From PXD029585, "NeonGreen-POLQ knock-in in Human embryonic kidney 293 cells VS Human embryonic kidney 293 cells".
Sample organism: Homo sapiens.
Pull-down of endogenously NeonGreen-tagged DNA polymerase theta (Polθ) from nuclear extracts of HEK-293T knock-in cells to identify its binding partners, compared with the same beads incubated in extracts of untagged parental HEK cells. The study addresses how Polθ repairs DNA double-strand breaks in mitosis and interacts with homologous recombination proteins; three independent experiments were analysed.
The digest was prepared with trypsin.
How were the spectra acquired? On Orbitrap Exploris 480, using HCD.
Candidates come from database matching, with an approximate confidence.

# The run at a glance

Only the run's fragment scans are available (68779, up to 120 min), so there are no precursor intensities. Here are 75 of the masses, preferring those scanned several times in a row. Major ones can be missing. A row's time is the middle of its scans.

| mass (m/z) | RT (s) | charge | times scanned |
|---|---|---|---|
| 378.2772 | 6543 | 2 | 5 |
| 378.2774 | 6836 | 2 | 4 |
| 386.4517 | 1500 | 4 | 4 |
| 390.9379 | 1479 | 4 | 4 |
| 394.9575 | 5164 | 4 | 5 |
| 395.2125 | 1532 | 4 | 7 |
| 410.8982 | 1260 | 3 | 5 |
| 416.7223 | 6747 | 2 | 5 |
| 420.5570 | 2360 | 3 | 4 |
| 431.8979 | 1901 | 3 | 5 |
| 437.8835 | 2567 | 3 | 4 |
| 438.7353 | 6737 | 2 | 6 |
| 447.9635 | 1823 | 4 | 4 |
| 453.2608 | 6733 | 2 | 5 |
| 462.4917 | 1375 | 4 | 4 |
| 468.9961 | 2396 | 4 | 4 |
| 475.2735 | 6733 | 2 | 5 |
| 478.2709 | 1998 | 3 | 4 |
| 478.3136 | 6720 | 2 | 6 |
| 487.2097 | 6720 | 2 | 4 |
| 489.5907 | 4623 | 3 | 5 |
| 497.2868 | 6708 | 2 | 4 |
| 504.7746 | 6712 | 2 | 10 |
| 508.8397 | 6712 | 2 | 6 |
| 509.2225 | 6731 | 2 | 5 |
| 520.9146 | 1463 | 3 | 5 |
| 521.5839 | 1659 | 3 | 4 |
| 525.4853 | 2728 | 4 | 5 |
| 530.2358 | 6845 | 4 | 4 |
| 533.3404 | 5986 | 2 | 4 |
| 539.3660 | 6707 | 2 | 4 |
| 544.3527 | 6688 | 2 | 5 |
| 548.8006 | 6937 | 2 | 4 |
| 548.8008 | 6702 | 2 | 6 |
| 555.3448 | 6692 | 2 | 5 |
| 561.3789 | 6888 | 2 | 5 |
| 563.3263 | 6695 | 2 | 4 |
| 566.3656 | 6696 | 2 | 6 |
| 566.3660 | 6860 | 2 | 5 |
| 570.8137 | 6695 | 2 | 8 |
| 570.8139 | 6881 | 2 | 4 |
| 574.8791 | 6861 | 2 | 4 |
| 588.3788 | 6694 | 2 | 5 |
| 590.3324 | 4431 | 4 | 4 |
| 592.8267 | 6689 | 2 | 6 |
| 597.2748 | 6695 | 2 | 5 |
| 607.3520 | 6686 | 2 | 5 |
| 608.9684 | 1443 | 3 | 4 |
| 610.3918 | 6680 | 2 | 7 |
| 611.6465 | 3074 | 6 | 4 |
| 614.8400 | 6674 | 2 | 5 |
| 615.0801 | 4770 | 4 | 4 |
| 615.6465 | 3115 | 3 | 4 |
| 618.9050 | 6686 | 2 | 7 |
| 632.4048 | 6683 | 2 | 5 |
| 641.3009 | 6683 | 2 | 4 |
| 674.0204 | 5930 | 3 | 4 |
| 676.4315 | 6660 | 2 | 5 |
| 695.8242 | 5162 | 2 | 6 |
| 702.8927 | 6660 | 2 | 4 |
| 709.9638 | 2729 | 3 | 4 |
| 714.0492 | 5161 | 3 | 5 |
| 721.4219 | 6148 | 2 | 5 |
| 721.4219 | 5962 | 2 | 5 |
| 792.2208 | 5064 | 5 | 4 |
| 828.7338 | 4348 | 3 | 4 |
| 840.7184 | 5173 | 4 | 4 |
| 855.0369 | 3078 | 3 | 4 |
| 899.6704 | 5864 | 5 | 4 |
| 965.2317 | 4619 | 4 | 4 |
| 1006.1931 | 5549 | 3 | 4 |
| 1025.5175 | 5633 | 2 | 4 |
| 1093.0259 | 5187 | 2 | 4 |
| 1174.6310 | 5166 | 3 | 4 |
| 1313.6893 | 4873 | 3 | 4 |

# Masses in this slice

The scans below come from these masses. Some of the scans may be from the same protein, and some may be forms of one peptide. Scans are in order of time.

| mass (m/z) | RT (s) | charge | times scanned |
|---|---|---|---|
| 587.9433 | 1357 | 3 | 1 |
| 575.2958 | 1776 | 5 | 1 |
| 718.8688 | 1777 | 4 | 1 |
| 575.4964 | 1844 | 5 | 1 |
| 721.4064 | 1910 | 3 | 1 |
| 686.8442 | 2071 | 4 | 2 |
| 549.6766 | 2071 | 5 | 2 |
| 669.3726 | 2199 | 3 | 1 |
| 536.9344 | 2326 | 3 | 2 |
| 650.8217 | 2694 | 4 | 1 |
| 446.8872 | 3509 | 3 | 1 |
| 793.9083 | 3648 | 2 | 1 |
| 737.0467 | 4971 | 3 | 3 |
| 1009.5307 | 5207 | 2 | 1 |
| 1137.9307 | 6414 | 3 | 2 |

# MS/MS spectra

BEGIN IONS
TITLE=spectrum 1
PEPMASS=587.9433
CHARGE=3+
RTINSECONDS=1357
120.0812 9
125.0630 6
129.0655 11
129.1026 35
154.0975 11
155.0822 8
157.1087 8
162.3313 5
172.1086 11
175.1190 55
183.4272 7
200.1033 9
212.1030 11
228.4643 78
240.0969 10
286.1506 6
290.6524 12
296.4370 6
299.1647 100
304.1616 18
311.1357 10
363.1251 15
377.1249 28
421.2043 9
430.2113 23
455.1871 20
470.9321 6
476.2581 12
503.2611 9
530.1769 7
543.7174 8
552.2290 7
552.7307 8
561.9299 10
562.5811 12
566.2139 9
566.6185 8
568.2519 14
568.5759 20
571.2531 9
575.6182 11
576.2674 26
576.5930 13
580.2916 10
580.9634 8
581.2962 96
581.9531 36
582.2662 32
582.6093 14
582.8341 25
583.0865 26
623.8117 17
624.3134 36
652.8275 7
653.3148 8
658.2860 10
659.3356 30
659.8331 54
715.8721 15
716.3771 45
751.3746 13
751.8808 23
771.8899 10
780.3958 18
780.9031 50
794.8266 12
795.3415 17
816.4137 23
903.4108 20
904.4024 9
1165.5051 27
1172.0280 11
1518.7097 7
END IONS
First choice: QQNRFNDFDHRER [90%]
Protein: SAFB-like transcription modulator (SLTM, Q9NWH9)
Fragment annotation: {"299.16": "y4^2", "175.12": "y1", "582.27": "prec-17^3", "1165.51": "b9", "430.21": "y6^2", "903.41": "b7", "304.16": "y2", "290.65": "y4-17^2", "580.29": "y4-17", "240.10": "b2-17", "120.08": "immonium F", "421.20": "y6-18^2", "157.11": "y1-18", "286.15": "y2-18"}

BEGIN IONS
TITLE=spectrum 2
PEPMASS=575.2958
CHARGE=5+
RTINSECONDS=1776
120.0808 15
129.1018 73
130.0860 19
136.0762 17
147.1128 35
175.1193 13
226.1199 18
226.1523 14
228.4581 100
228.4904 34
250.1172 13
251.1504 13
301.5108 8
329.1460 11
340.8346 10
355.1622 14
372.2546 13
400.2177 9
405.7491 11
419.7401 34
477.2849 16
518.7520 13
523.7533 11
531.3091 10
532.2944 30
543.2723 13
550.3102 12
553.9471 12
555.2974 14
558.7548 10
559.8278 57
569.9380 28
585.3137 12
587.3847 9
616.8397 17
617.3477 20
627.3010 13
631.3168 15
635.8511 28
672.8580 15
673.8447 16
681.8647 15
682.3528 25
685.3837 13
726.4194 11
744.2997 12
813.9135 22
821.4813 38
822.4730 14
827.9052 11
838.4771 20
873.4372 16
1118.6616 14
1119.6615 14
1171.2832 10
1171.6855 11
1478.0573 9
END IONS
First choice: KQKPQEVPQENGM[Oxidation]EDPSISFSKPKK [90%]
Protein: Nucleolar protein 56 (NOP56, O00567)
Fragment annotation: {"129.10": "y1-18", "559.83": "y10^2", "821.48": "y7", "147.11": "y1", "419.74": "b7^2", "532.29": "b9^2", "682.35": "b12^2", "838.48": "b7", "617.35": "y11^2", "130.09": "y1-17", "673.84": "b12-17^2", "672.86": "y12-18^2", "681.86": "y12^2", "120.08": "b2-18^2", "1119.66": "y10 13C", "1118.66": "y10", "355.16": "int. PQE", "372.25": "y3", "587.38": "y5"}

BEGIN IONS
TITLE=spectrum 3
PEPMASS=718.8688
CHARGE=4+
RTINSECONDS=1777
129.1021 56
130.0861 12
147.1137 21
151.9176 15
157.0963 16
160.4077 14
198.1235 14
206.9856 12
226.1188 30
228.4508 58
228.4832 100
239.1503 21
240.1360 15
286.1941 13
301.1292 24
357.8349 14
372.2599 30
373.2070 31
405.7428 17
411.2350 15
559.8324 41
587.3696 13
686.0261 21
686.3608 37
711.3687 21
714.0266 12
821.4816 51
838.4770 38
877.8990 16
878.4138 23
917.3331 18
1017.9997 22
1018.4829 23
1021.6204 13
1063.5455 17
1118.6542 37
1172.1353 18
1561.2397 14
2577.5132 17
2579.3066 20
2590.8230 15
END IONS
The same neutral mass as scan 2, in a different charge state and at about the same time. Shared peaks include scan 2's b7, y1, y3, y7, y10 and y10^2.
First choice: KQKPQEVPQENGM[Oxidation]EDPSISFSKPKK [90%]
Protein: Nucleolar protein 56 (NOP56, O00567)
Fragment annotation: {"129.10": "y1-18", "821.48": "y7", "559.83": "y10^2", "838.48": "b7", "1118.65": "y10", "372.26": "y3", "1018.00": "y18^2", "147.11": "y1", "239.15": "b2-18", "877.90": "b15^2", "411.24": "b7-17^2", "240.14": "b2-17", "1021.62": "y9", "130.09": "y1-17"}

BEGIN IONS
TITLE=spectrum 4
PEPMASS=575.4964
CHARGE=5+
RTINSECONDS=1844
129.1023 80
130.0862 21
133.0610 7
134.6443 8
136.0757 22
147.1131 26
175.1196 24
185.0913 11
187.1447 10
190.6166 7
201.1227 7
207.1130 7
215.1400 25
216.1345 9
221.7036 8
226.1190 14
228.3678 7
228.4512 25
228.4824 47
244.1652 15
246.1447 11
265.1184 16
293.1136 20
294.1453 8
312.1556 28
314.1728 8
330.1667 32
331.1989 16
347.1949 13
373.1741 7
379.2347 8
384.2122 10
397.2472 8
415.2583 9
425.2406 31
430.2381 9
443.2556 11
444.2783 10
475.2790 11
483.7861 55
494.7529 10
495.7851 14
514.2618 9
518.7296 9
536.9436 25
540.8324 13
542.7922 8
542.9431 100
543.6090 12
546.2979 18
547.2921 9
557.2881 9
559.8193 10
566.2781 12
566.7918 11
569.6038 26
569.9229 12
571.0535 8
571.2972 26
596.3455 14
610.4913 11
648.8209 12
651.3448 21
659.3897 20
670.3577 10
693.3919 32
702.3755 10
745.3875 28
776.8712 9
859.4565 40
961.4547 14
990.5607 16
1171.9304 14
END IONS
First choice: KKQKPQEVPQENGM[Oxidation]EDPSISFSKPK with an M+1 precursor [90%]
Protein: Nucleolar protein 56 (NOP56, O00567)
Fragment annotation: {"129.10": "b2^2", "483.79": "b8^2", "693.39": "y6", "147.11": "y1", "130.09": "y1-17", "990.56": "y9", "244.17": "y2", "596.35": "b10^2", "495.79": "y9^2", "475.28": "b8-17^2", "776.87": "y14^2"}

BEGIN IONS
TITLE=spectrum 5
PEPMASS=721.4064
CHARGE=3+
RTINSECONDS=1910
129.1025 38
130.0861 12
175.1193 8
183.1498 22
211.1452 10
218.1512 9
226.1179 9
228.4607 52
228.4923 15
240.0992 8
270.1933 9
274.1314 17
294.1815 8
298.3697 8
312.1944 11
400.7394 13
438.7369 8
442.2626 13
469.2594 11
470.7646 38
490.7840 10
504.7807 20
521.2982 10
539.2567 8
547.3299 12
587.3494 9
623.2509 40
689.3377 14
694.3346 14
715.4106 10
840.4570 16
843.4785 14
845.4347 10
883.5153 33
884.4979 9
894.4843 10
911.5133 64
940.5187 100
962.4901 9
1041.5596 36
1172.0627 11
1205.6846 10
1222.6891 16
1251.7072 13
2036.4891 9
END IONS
First choice: RLKEQGQAPITPQQGQALAK [99%]
Protein: Rho-related GTP-binding protein RhoG (RHOG, P84095)
Fragment annotation: {"940.52": "y9", "911.51": "b8", "129.10": "y1-18", "470.76": "y9^2", "1041.56": "y10", "883.52": "a8", "183.15": "int. PI-28", "504.78": "b9^2", "1222.69": "b11", "840.46": "b7", "843.48": "y8", "1251.71": "y12", "130.09": "y1-17", "312.19": "int. PIT", "521.30": "y10^2", "894.48": "b8-17", "715.41": "y7", "211.15": "int. PI", "1205.68": "b11-17", "218.15": "y2", "270.19": "b2", "587.35": "y6", "226.12": "int. PQ", "539.26": "int. PQQGQ", "294.18": "y6^2"}

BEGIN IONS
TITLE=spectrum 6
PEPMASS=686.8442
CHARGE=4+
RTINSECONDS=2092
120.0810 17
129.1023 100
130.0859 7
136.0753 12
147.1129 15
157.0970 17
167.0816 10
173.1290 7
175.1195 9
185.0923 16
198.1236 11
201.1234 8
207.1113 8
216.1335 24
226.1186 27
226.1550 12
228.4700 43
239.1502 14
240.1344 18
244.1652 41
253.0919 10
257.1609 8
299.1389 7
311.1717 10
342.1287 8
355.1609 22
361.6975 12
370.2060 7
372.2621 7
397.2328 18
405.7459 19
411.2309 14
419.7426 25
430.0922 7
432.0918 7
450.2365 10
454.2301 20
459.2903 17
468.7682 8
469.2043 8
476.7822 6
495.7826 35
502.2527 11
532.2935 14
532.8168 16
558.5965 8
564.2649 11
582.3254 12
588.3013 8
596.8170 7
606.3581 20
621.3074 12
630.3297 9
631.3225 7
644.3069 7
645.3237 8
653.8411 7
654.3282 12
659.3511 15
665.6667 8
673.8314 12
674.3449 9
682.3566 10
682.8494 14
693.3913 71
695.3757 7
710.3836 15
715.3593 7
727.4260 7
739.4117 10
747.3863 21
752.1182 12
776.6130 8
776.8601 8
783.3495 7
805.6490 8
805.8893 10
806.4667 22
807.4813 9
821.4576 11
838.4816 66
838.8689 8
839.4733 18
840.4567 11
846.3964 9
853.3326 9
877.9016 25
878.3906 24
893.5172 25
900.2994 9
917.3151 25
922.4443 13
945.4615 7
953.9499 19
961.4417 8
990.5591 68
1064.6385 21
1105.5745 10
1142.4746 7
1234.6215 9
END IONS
Against scan 2, this peptide measures about 128.09 Da lighter. Recurring here: scan 2's b7, b7^2, b9^2, b12^2 and y1. Moved by the same mass, divided by the ion's charge: scan 2's y3 to 244.17 (y2 here), y5 to 459.29 (y4 here), y7 to 693.39 (y6 here), y10 to 990.56 (y9 here), y10^2 to 495.78 (y9^2 here).
First choice: KQKPQEVPQENGM[Oxidation]EDPSISFSKPK [99%]
Protein: Nucleolar protein 56 (NOP56, O00567)
Fragment annotation: {"129.10": "y1-18", "693.39": "y6", "990.56": "y9", "838.48": "b7", "244.17": "y2", "495.78": "y9^2", "226.12": "int. PQ", "877.90": "b15^2", "419.74": "b7^2", "893.52": "y8", "216.13": "int. SK", "355.16": "int. PQE", "806.47": "y7", "454.23": "int. PQEV", "606.36": "y5", "953.95": "y17^2", "240.13": "b2-17", "120.08": "b2-18^2", "157.10": "int. PS-28", "459.29": "y4", "185.09": "int. PS", "147.11": "y1", "239.15": "b2-18", "411.23": "b7-17^2", "532.29": "b9^2", "226.16": "y2-18", "673.83": "b12-17^2", "361.70": "b6-17^2", "821.46": "b7-17", "198.12": "int. PQ-28", "450.24": "int. SFSK", "167.08": "int. PS-18", "682.36": "b12^2", "1105.57": "y10", "739.41": "b6", "1234.62": "y11", "342.13": "int. EDP", "257.16": "b2", "961.44": "b17-17^2", "645.32": "b11-17^2", "469.20": "int. PQEN", "776.86": "y14^2", "201.12": "int. SI", "588.30": "b10-17^2", "596.82": "b10^2", "653.84": "b11^2", "130.09": "y1-17", "173.13": "int. SI-28", "372.26": "y3", "370.21": "b6^2"}

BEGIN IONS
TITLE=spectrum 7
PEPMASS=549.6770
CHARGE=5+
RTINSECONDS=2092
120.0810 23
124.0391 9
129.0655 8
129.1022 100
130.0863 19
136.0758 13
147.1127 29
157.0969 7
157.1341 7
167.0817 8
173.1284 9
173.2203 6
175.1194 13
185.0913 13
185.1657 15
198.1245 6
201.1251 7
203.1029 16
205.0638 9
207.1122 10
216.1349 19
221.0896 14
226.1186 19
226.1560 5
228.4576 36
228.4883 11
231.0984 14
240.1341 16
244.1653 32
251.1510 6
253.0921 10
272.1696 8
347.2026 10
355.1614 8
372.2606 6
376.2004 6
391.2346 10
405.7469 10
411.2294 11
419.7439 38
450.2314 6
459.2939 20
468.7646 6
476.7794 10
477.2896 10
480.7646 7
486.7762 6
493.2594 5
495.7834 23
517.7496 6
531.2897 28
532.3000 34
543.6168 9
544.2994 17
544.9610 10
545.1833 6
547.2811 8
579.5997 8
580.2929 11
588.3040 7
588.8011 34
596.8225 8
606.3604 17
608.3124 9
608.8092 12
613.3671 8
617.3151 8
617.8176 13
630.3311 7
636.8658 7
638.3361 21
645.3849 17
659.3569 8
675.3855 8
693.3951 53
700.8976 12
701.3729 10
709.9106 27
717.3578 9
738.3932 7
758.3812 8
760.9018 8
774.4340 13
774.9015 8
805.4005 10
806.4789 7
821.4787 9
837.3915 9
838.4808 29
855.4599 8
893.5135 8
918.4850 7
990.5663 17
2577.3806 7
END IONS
Same neutral mass as scan 6, in a different charge state and at about the same time. Recurring here: scan 6's y3, y4, y5, y6, y7, y8, y9 and y9^2.
First choice: KQKPQEVPQENGM[Oxidation]EDPSISFSKPK [99%]
Protein: Nucleolar protein 56 (NOP56, O00567)
Fragment annotation: {"129.10": "y1-18", "693.40": "y6", "419.74": "b7^2", "532.30": "b9^2", "244.17": "y2", "147.11": "y1", "838.48": "b7", "495.78": "y9^2", "120.08": "b2-18^2", "459.29": "y4", "130.09": "y1-17", "544.30": "y10-18^2", "990.57": "y9", "606.36": "y5", "240.13": "b2-17", "617.82": "y11^2", "608.81": "y11-18^2", "411.23": "b7-17^2", "347.20": "y6^2", "355.16": "int. PQE", "596.82": "b10^2", "893.51": "y8", "675.39": "y6-18", "806.48": "y7", "588.30": "b10-17^2", "372.26": "y3", "486.78": "y9-18^2", "226.16": "y2-18"}

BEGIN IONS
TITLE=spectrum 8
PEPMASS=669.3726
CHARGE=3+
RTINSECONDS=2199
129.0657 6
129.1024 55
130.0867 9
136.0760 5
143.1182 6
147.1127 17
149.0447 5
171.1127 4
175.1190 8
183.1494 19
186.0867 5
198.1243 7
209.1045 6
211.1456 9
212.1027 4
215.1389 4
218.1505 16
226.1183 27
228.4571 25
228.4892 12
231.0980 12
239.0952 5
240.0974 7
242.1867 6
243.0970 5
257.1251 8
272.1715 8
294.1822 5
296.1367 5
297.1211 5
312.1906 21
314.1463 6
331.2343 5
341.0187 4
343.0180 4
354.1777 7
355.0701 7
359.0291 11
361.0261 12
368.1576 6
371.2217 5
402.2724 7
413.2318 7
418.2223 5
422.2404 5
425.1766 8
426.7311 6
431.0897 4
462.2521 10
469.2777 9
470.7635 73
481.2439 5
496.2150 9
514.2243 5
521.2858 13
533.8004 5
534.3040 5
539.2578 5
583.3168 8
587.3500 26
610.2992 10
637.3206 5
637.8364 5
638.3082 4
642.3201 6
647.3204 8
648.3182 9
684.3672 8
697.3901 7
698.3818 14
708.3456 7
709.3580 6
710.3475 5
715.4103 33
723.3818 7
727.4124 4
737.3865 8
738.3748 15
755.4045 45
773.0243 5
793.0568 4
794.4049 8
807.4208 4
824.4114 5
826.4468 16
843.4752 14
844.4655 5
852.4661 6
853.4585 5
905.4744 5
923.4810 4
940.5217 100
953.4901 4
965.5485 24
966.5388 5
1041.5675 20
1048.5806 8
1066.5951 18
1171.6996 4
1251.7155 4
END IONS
Against scan 5, this peptide measures about 156.10 Da lighter. The peaks in common include scan 5's y6^2, y7, y8, y9, y9^2, y10, y10^2 and y12. Moved by the same mass, divided by the ion's charge: scan 5's b7 to 684.37 (b6 here), b8 to 755.40 (b7 here), b9^2 to 426.73 (b8^2 here), b11 to 1066.60 (b10 here).
First choice: LKEQGQAPITPQQGQALAK [99%]
Protein: Rho-related GTP-binding protein RhoG (RHOG, P84095)
Fragment annotation: {"940.52": "y9", "470.76": "y9^2", "129.10": "y1-18", "755.40": "b7", "715.41": "y7", "226.12": "int. PQ", "587.35": "y6", "965.55": "b9", "312.19": "int. PIT", "1041.57": "y10", "183.15": "int. PI-28", "1066.60": "b10", "147.11": "y1", "218.15": "y2", "826.45": "y8-17", "738.37": "b7-17", "843.48": "y8", "698.38": "y7-17", "521.29": "y10^2", "610.30": "int. PQQGQA", "462.25": "y9-17^2", "130.09": "y1-17", "211.15": "int. PI", "1048.58": "b10-18", "737.39": "b7-18", "257.13": "int. QQ", "794.40": "b15-17^2", "684.37": "b6", "402.27": "y4", "198.12": "int. PQ-28", "354.18": "int. PQQ", "314.15": "int. QGQ", "242.19": "b2", "852.47": "b8", "426.73": "b8^2", "637.84": "b12-17^2", "534.30": "b10^2 13C", "294.18": "y6^2", "331.23": "y3", "371.22": "b3", "418.22": "b8-17^2", "186.09": "int. QG", "422.24": "y8^2", "533.80": "b10^2", "539.26": "int. PQQGQ", "215.14": "int. IT", "1251.72": "y12", "923.48": "y9-17", "727.41": "a7"}
Probably co-isolated: AHSPMIAVGSDDSSPNAM[Oxidation]AK (3+), giving b2 209.10, b3 296.14, y6 647.32, b7 708.35, b8 807.42

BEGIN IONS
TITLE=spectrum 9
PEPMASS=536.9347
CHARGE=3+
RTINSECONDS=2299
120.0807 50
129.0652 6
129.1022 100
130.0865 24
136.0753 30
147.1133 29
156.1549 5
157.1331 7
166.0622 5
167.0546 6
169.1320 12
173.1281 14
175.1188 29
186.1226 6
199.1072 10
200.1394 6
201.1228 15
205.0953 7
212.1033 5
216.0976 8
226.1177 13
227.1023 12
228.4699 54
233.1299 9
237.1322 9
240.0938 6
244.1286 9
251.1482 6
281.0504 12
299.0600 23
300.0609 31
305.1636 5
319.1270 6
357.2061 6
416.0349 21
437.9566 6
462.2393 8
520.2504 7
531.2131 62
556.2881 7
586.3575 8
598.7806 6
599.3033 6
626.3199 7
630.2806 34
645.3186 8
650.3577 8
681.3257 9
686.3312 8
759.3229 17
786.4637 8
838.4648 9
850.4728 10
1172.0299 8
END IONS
First choice: DRGSDVESLDKLM[Oxidation]K [90%]
Protein: ATP-dependent zinc metalloprotease YME1L1 (YME1L1, Q96TA2)
Fragment annotation: {"129.10": "y1-18", "531.21": "b5", "630.28": "b6", "147.11": "y1", "130.09": "y1-17", "759.32": "b7", "850.47": "y7", "650.36": "y5", "586.36": "y5-64"}

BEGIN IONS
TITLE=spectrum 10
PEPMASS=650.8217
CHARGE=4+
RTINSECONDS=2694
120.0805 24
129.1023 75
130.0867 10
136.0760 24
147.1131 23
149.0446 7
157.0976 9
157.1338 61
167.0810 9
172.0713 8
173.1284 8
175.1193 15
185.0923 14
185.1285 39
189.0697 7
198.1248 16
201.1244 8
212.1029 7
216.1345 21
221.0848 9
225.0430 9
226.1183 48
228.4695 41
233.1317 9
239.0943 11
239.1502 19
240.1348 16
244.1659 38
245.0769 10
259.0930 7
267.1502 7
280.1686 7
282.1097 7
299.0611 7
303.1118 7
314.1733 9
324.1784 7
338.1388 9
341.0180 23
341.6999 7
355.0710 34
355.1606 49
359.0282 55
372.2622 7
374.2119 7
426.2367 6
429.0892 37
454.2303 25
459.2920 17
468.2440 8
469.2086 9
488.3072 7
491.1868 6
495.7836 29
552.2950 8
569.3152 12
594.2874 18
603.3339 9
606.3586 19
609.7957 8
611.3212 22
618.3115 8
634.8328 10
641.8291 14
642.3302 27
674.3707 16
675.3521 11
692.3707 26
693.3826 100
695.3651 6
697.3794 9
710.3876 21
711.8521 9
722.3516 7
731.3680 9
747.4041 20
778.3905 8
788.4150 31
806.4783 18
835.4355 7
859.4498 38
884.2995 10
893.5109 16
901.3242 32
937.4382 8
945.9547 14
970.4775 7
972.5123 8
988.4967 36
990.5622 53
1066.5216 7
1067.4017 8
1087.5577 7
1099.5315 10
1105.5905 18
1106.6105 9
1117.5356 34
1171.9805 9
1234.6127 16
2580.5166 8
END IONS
Relative to scan 6, this peptide measures about 144.09 Da lighter. The peaks in common include that scan's y5, y6, y7, y8, y9, y9^2, y10 and y11.
First choice: QKPQEVPQENGMEDPSISFSKPK [99%]
Protein: Nucleolar protein 56 (NOP56, O00567)
Fragment annotation: {"693.38": "y6", "129.10": "y1-18", "990.56": "y9", "355.16": "int. PQE", "244.17": "y2", "495.78": "y9^2", "692.37": "b6-18", "454.23": "int. PQEV", "120.08": "b2-18^2", "147.11": "y1", "611.32": "b5", "710.39": "b6", "606.36": "y5", "239.15": "b2-18", "1105.59": "y10", "594.29": "b5-17", "806.48": "y7", "459.29": "y4", "240.13": "b2-17", "1234.61": "y11", "893.51": "y8", "945.95": "y17^2", "130.09": "y1-17", "711.85": "y13^2", "469.21": "int. PQEN", "468.24": "b8^2", "618.31": "b11^2", "609.80": "b11-17^2", "937.44": "y17-17^2", "1087.56": "y10-18", "372.26": "y3", "303.11": "int. NGM"}

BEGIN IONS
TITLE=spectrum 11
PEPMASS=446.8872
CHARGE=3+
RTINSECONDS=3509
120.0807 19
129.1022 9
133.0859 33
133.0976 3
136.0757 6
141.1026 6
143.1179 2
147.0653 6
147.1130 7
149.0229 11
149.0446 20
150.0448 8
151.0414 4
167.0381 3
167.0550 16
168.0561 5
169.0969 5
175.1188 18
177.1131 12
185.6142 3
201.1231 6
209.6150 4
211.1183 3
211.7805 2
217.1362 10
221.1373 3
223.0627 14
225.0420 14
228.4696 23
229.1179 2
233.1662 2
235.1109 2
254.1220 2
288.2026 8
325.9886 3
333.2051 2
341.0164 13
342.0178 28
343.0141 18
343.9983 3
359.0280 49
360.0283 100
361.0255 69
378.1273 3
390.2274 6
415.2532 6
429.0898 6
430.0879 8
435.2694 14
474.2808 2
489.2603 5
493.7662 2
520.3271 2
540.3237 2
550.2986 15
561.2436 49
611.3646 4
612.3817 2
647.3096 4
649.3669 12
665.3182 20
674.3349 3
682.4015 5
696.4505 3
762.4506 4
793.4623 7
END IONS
First choice: ARSMDIDDFIR [99%]
Protein: Dimethyladenosine transferase (DIMT1, Q9UNQ2)
Fragment annotation: {"561.24": "b5", "665.32": "y5", "120.08": "immonium F", "175.12": "y1", "550.30": "y4", "435.27": "y3", "288.20": "y2", "647.31": "y5-18", "674.33": "b6", "211.12": "b2-17", "378.13": "int. DDF"}

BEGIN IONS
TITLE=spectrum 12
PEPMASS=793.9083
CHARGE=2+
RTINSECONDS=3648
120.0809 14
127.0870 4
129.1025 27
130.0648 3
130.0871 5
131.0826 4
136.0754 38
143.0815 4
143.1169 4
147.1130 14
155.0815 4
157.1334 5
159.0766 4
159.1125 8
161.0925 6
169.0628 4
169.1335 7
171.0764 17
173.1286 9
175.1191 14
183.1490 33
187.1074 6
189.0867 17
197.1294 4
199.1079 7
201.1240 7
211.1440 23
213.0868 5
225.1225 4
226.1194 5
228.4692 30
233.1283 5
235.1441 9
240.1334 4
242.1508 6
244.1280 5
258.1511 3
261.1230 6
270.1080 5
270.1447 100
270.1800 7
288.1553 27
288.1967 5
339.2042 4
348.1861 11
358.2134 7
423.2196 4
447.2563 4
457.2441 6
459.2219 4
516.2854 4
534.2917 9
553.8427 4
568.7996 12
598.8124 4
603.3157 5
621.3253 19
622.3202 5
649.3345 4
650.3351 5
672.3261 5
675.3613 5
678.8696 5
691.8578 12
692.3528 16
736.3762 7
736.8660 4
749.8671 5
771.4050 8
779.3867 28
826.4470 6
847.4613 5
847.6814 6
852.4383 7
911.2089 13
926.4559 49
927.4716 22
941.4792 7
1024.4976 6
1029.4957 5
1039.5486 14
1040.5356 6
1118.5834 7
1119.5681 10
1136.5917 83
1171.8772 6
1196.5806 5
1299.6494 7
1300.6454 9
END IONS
First choice: STVYPIFSASSVNSK [99%]
Protein: N-acetyltransferase ESCO2 (ESCO2, Q56NI9)
Fragment annotation: {"270.14": "b3-18", "1136.59": "y11", "926.46": "y9", "136.08": "immonium Y", "183.15": "int. PI-28", "779.39": "y8", "129.10": "y1-18", "288.16": "b3", "211.14": "int. PI", "621.33": "y6", "189.09": "b2", "171.08": "b2-18", "692.35": "y7", "1039.55": "y10", "147.11": "y1", "120.08": "immonium F", "568.80": "y11^2", "348.19": "y3", "1119.57": "y11-17", "534.29": "y5", "1300.65": "y12 13C", "173.13": "int. TV-28", "159.11": "int. SV-28", "201.12": "int. TV", "358.21": "int. PIF", "1299.65": "y12", "1118.58": "y11-18", "161.09": "a2", "261.12": "int. YP", "187.11": "int. SV", "233.13": "int. YP-28", "130.09": "y1-17", "650.34": "y12^2", "603.32": "y6-18", "516.29": "y5-18", "131.08": "int. SA-28", "159.08": "int. SA", "447.26": "y4"}

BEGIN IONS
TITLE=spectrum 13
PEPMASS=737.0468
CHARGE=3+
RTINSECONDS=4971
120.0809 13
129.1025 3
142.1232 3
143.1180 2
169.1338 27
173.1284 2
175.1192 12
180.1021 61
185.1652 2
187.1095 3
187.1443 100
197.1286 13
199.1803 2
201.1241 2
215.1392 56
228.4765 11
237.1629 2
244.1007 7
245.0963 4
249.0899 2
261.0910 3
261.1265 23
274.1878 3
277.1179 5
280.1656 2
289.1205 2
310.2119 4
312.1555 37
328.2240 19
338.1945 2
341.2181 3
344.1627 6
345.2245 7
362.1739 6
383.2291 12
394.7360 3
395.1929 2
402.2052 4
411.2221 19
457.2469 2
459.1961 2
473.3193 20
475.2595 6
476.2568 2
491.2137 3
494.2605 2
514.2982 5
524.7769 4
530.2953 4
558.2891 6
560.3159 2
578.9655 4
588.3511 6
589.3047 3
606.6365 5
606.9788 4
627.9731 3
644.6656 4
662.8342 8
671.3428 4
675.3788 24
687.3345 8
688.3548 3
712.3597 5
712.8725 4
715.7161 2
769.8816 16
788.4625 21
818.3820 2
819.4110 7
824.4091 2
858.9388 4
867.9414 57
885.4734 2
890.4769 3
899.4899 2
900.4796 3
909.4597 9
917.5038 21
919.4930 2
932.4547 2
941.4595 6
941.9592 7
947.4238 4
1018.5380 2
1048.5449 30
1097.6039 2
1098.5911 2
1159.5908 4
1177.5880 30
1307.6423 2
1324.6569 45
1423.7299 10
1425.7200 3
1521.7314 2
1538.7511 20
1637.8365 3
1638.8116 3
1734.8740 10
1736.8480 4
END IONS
First choice: no peptide assigned

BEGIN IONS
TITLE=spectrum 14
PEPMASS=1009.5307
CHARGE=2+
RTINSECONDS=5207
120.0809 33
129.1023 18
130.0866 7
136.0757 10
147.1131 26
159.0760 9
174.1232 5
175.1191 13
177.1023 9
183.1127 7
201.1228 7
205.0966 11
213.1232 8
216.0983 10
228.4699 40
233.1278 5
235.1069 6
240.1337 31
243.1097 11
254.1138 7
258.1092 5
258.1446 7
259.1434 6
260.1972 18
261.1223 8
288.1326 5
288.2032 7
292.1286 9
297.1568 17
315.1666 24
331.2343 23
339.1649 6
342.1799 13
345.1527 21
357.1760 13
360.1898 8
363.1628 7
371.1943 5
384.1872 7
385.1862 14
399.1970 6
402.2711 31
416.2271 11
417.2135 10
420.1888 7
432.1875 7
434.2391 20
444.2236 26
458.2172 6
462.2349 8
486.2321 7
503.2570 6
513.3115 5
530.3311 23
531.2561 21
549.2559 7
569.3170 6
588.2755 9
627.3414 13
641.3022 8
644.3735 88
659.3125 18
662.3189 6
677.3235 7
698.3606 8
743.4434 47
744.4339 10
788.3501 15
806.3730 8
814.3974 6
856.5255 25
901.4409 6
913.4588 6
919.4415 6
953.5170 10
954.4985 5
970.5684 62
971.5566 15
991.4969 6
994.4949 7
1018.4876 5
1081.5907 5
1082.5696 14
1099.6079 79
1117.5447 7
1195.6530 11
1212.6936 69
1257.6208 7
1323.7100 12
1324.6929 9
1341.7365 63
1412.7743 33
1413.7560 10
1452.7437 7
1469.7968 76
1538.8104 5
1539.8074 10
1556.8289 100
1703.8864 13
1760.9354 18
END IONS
First choice: GTVGFSGAELENLVNQAALK [99%]
Protein: ATP-dependent zinc metalloprotease YME1L1 (YME1L1, Q96TA2)
Fragment annotation: {"1556.83": "y15", "644.37": "y6", "1099.61": "y10", "1469.80": "y14", "1212.69": "y11", "1341.74": "y12", "970.57": "y9", "743.44": "y7", "1412.77": "y13", "120.08": "immonium F", "402.27": "y4", "240.13": "b3-18", "444.22": "b5-18", "147.11": "y1", "856.53": "y8", "315.17": "b4", "331.23": "y3", "530.33": "y5", "531.26": "b6-18", "434.24": "a5", "260.20": "y2", "129.10": "y1-18", "659.31": "b8-18", "297.16": "b4-18", "788.35": "b9-18", "385.19": "int. NQAA", "1703.89": "y16", "342.18": "int. VNQ", "627.34": "y6-17", "357.18": "int. LEN", "243.11": "int. NQ", "205.10": "int. GF", "216.10": "int. SGA", "1539.81": "y15-17", "159.08": "b2", "292.13": "int. GFS", "588.28": "b7-18", "177.10": "int. GF-28", "806.37": "b9", "462.23": "b5", "677.32": "b8", "201.12": "int. TV", "130.09": "y1-17", "258.14": "b3", "1257.62": "b13-18", "183.11": "int. TV-18", "235.11": "int. FS", "339.16": "int. LEN-18", "901.44": "b10-18", "1081.59": "y10-18", "258.11": "int. GAE", "1538.81": "y15-18", "371.19": "int. GAEL"}

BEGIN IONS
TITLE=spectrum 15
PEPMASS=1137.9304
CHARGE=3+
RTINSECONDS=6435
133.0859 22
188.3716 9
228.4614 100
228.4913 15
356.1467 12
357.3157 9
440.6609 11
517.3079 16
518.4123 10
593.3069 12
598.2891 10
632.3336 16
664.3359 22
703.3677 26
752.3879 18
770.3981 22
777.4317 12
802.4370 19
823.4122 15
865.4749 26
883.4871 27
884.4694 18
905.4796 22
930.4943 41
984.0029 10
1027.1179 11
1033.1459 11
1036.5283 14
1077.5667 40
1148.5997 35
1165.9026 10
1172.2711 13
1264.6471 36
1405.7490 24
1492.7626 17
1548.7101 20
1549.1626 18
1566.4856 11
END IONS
First choice: no confident match

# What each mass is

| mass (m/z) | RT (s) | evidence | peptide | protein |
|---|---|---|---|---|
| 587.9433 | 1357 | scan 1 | QQNRFNDFDHRER | SLTM |
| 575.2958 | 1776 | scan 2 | KQKPQEVPQENGM[Oxidation]EDPSISFSKPKK | NOP56 |
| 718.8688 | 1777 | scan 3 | KQKPQEVPQENGM[Oxidation]EDPSISFSKPKK | NOP56 |
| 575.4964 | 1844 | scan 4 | KKQKPQEVPQENGM[Oxidation]EDPSISFSKPK with an M+1 precursor | NOP56 |
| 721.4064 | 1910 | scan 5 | RLKEQGQAPITPQQGQALAK | RHOG |
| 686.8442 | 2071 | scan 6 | KQKPQEVPQENGM[Oxidation]EDPSISFSKPK | NOP56 |
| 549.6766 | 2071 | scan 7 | KQKPQEVPQENGM[Oxidation]EDPSISFSKPK | NOP56 |
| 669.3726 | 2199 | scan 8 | LKEQGQAPITPQQGQALAK | RHOG |
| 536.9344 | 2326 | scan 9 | DRGSDVESLDKLM[Oxidation]K | YME1L1 |
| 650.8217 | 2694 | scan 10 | QKPQEVPQENGMEDPSISFSKPK | NOP56 |
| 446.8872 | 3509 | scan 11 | ARSMDIDDFIR | DIMT1 |
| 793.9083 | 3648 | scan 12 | STVYPIFSASSVNSK | ESCO2 |
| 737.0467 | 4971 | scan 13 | unassigned | - |
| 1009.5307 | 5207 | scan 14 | GTVGFSGAELENLVNQAALK | YME1L1 |
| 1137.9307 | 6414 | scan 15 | unassigned | - |

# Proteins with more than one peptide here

- Scans 2, 3, 4, 6, 7 and 10: 4 peptides of Nucleolar protein 56 (NOP56, O00567). These scans cover residues 483-508 of its 594 residues.
- Scans 5 and 8: 2 peptides of Rho-related GTP-binding protein RhoG (RHOG, P84095). These scans cover residues 128-147 of its 191 residues.
- Scans 9 and 14: 2 peptides of ATP-dependent zinc metalloprotease YME1L1 (YME1L1, Q96TA2). These scans cover residues 243-256 and 537-556 of its 773 residues.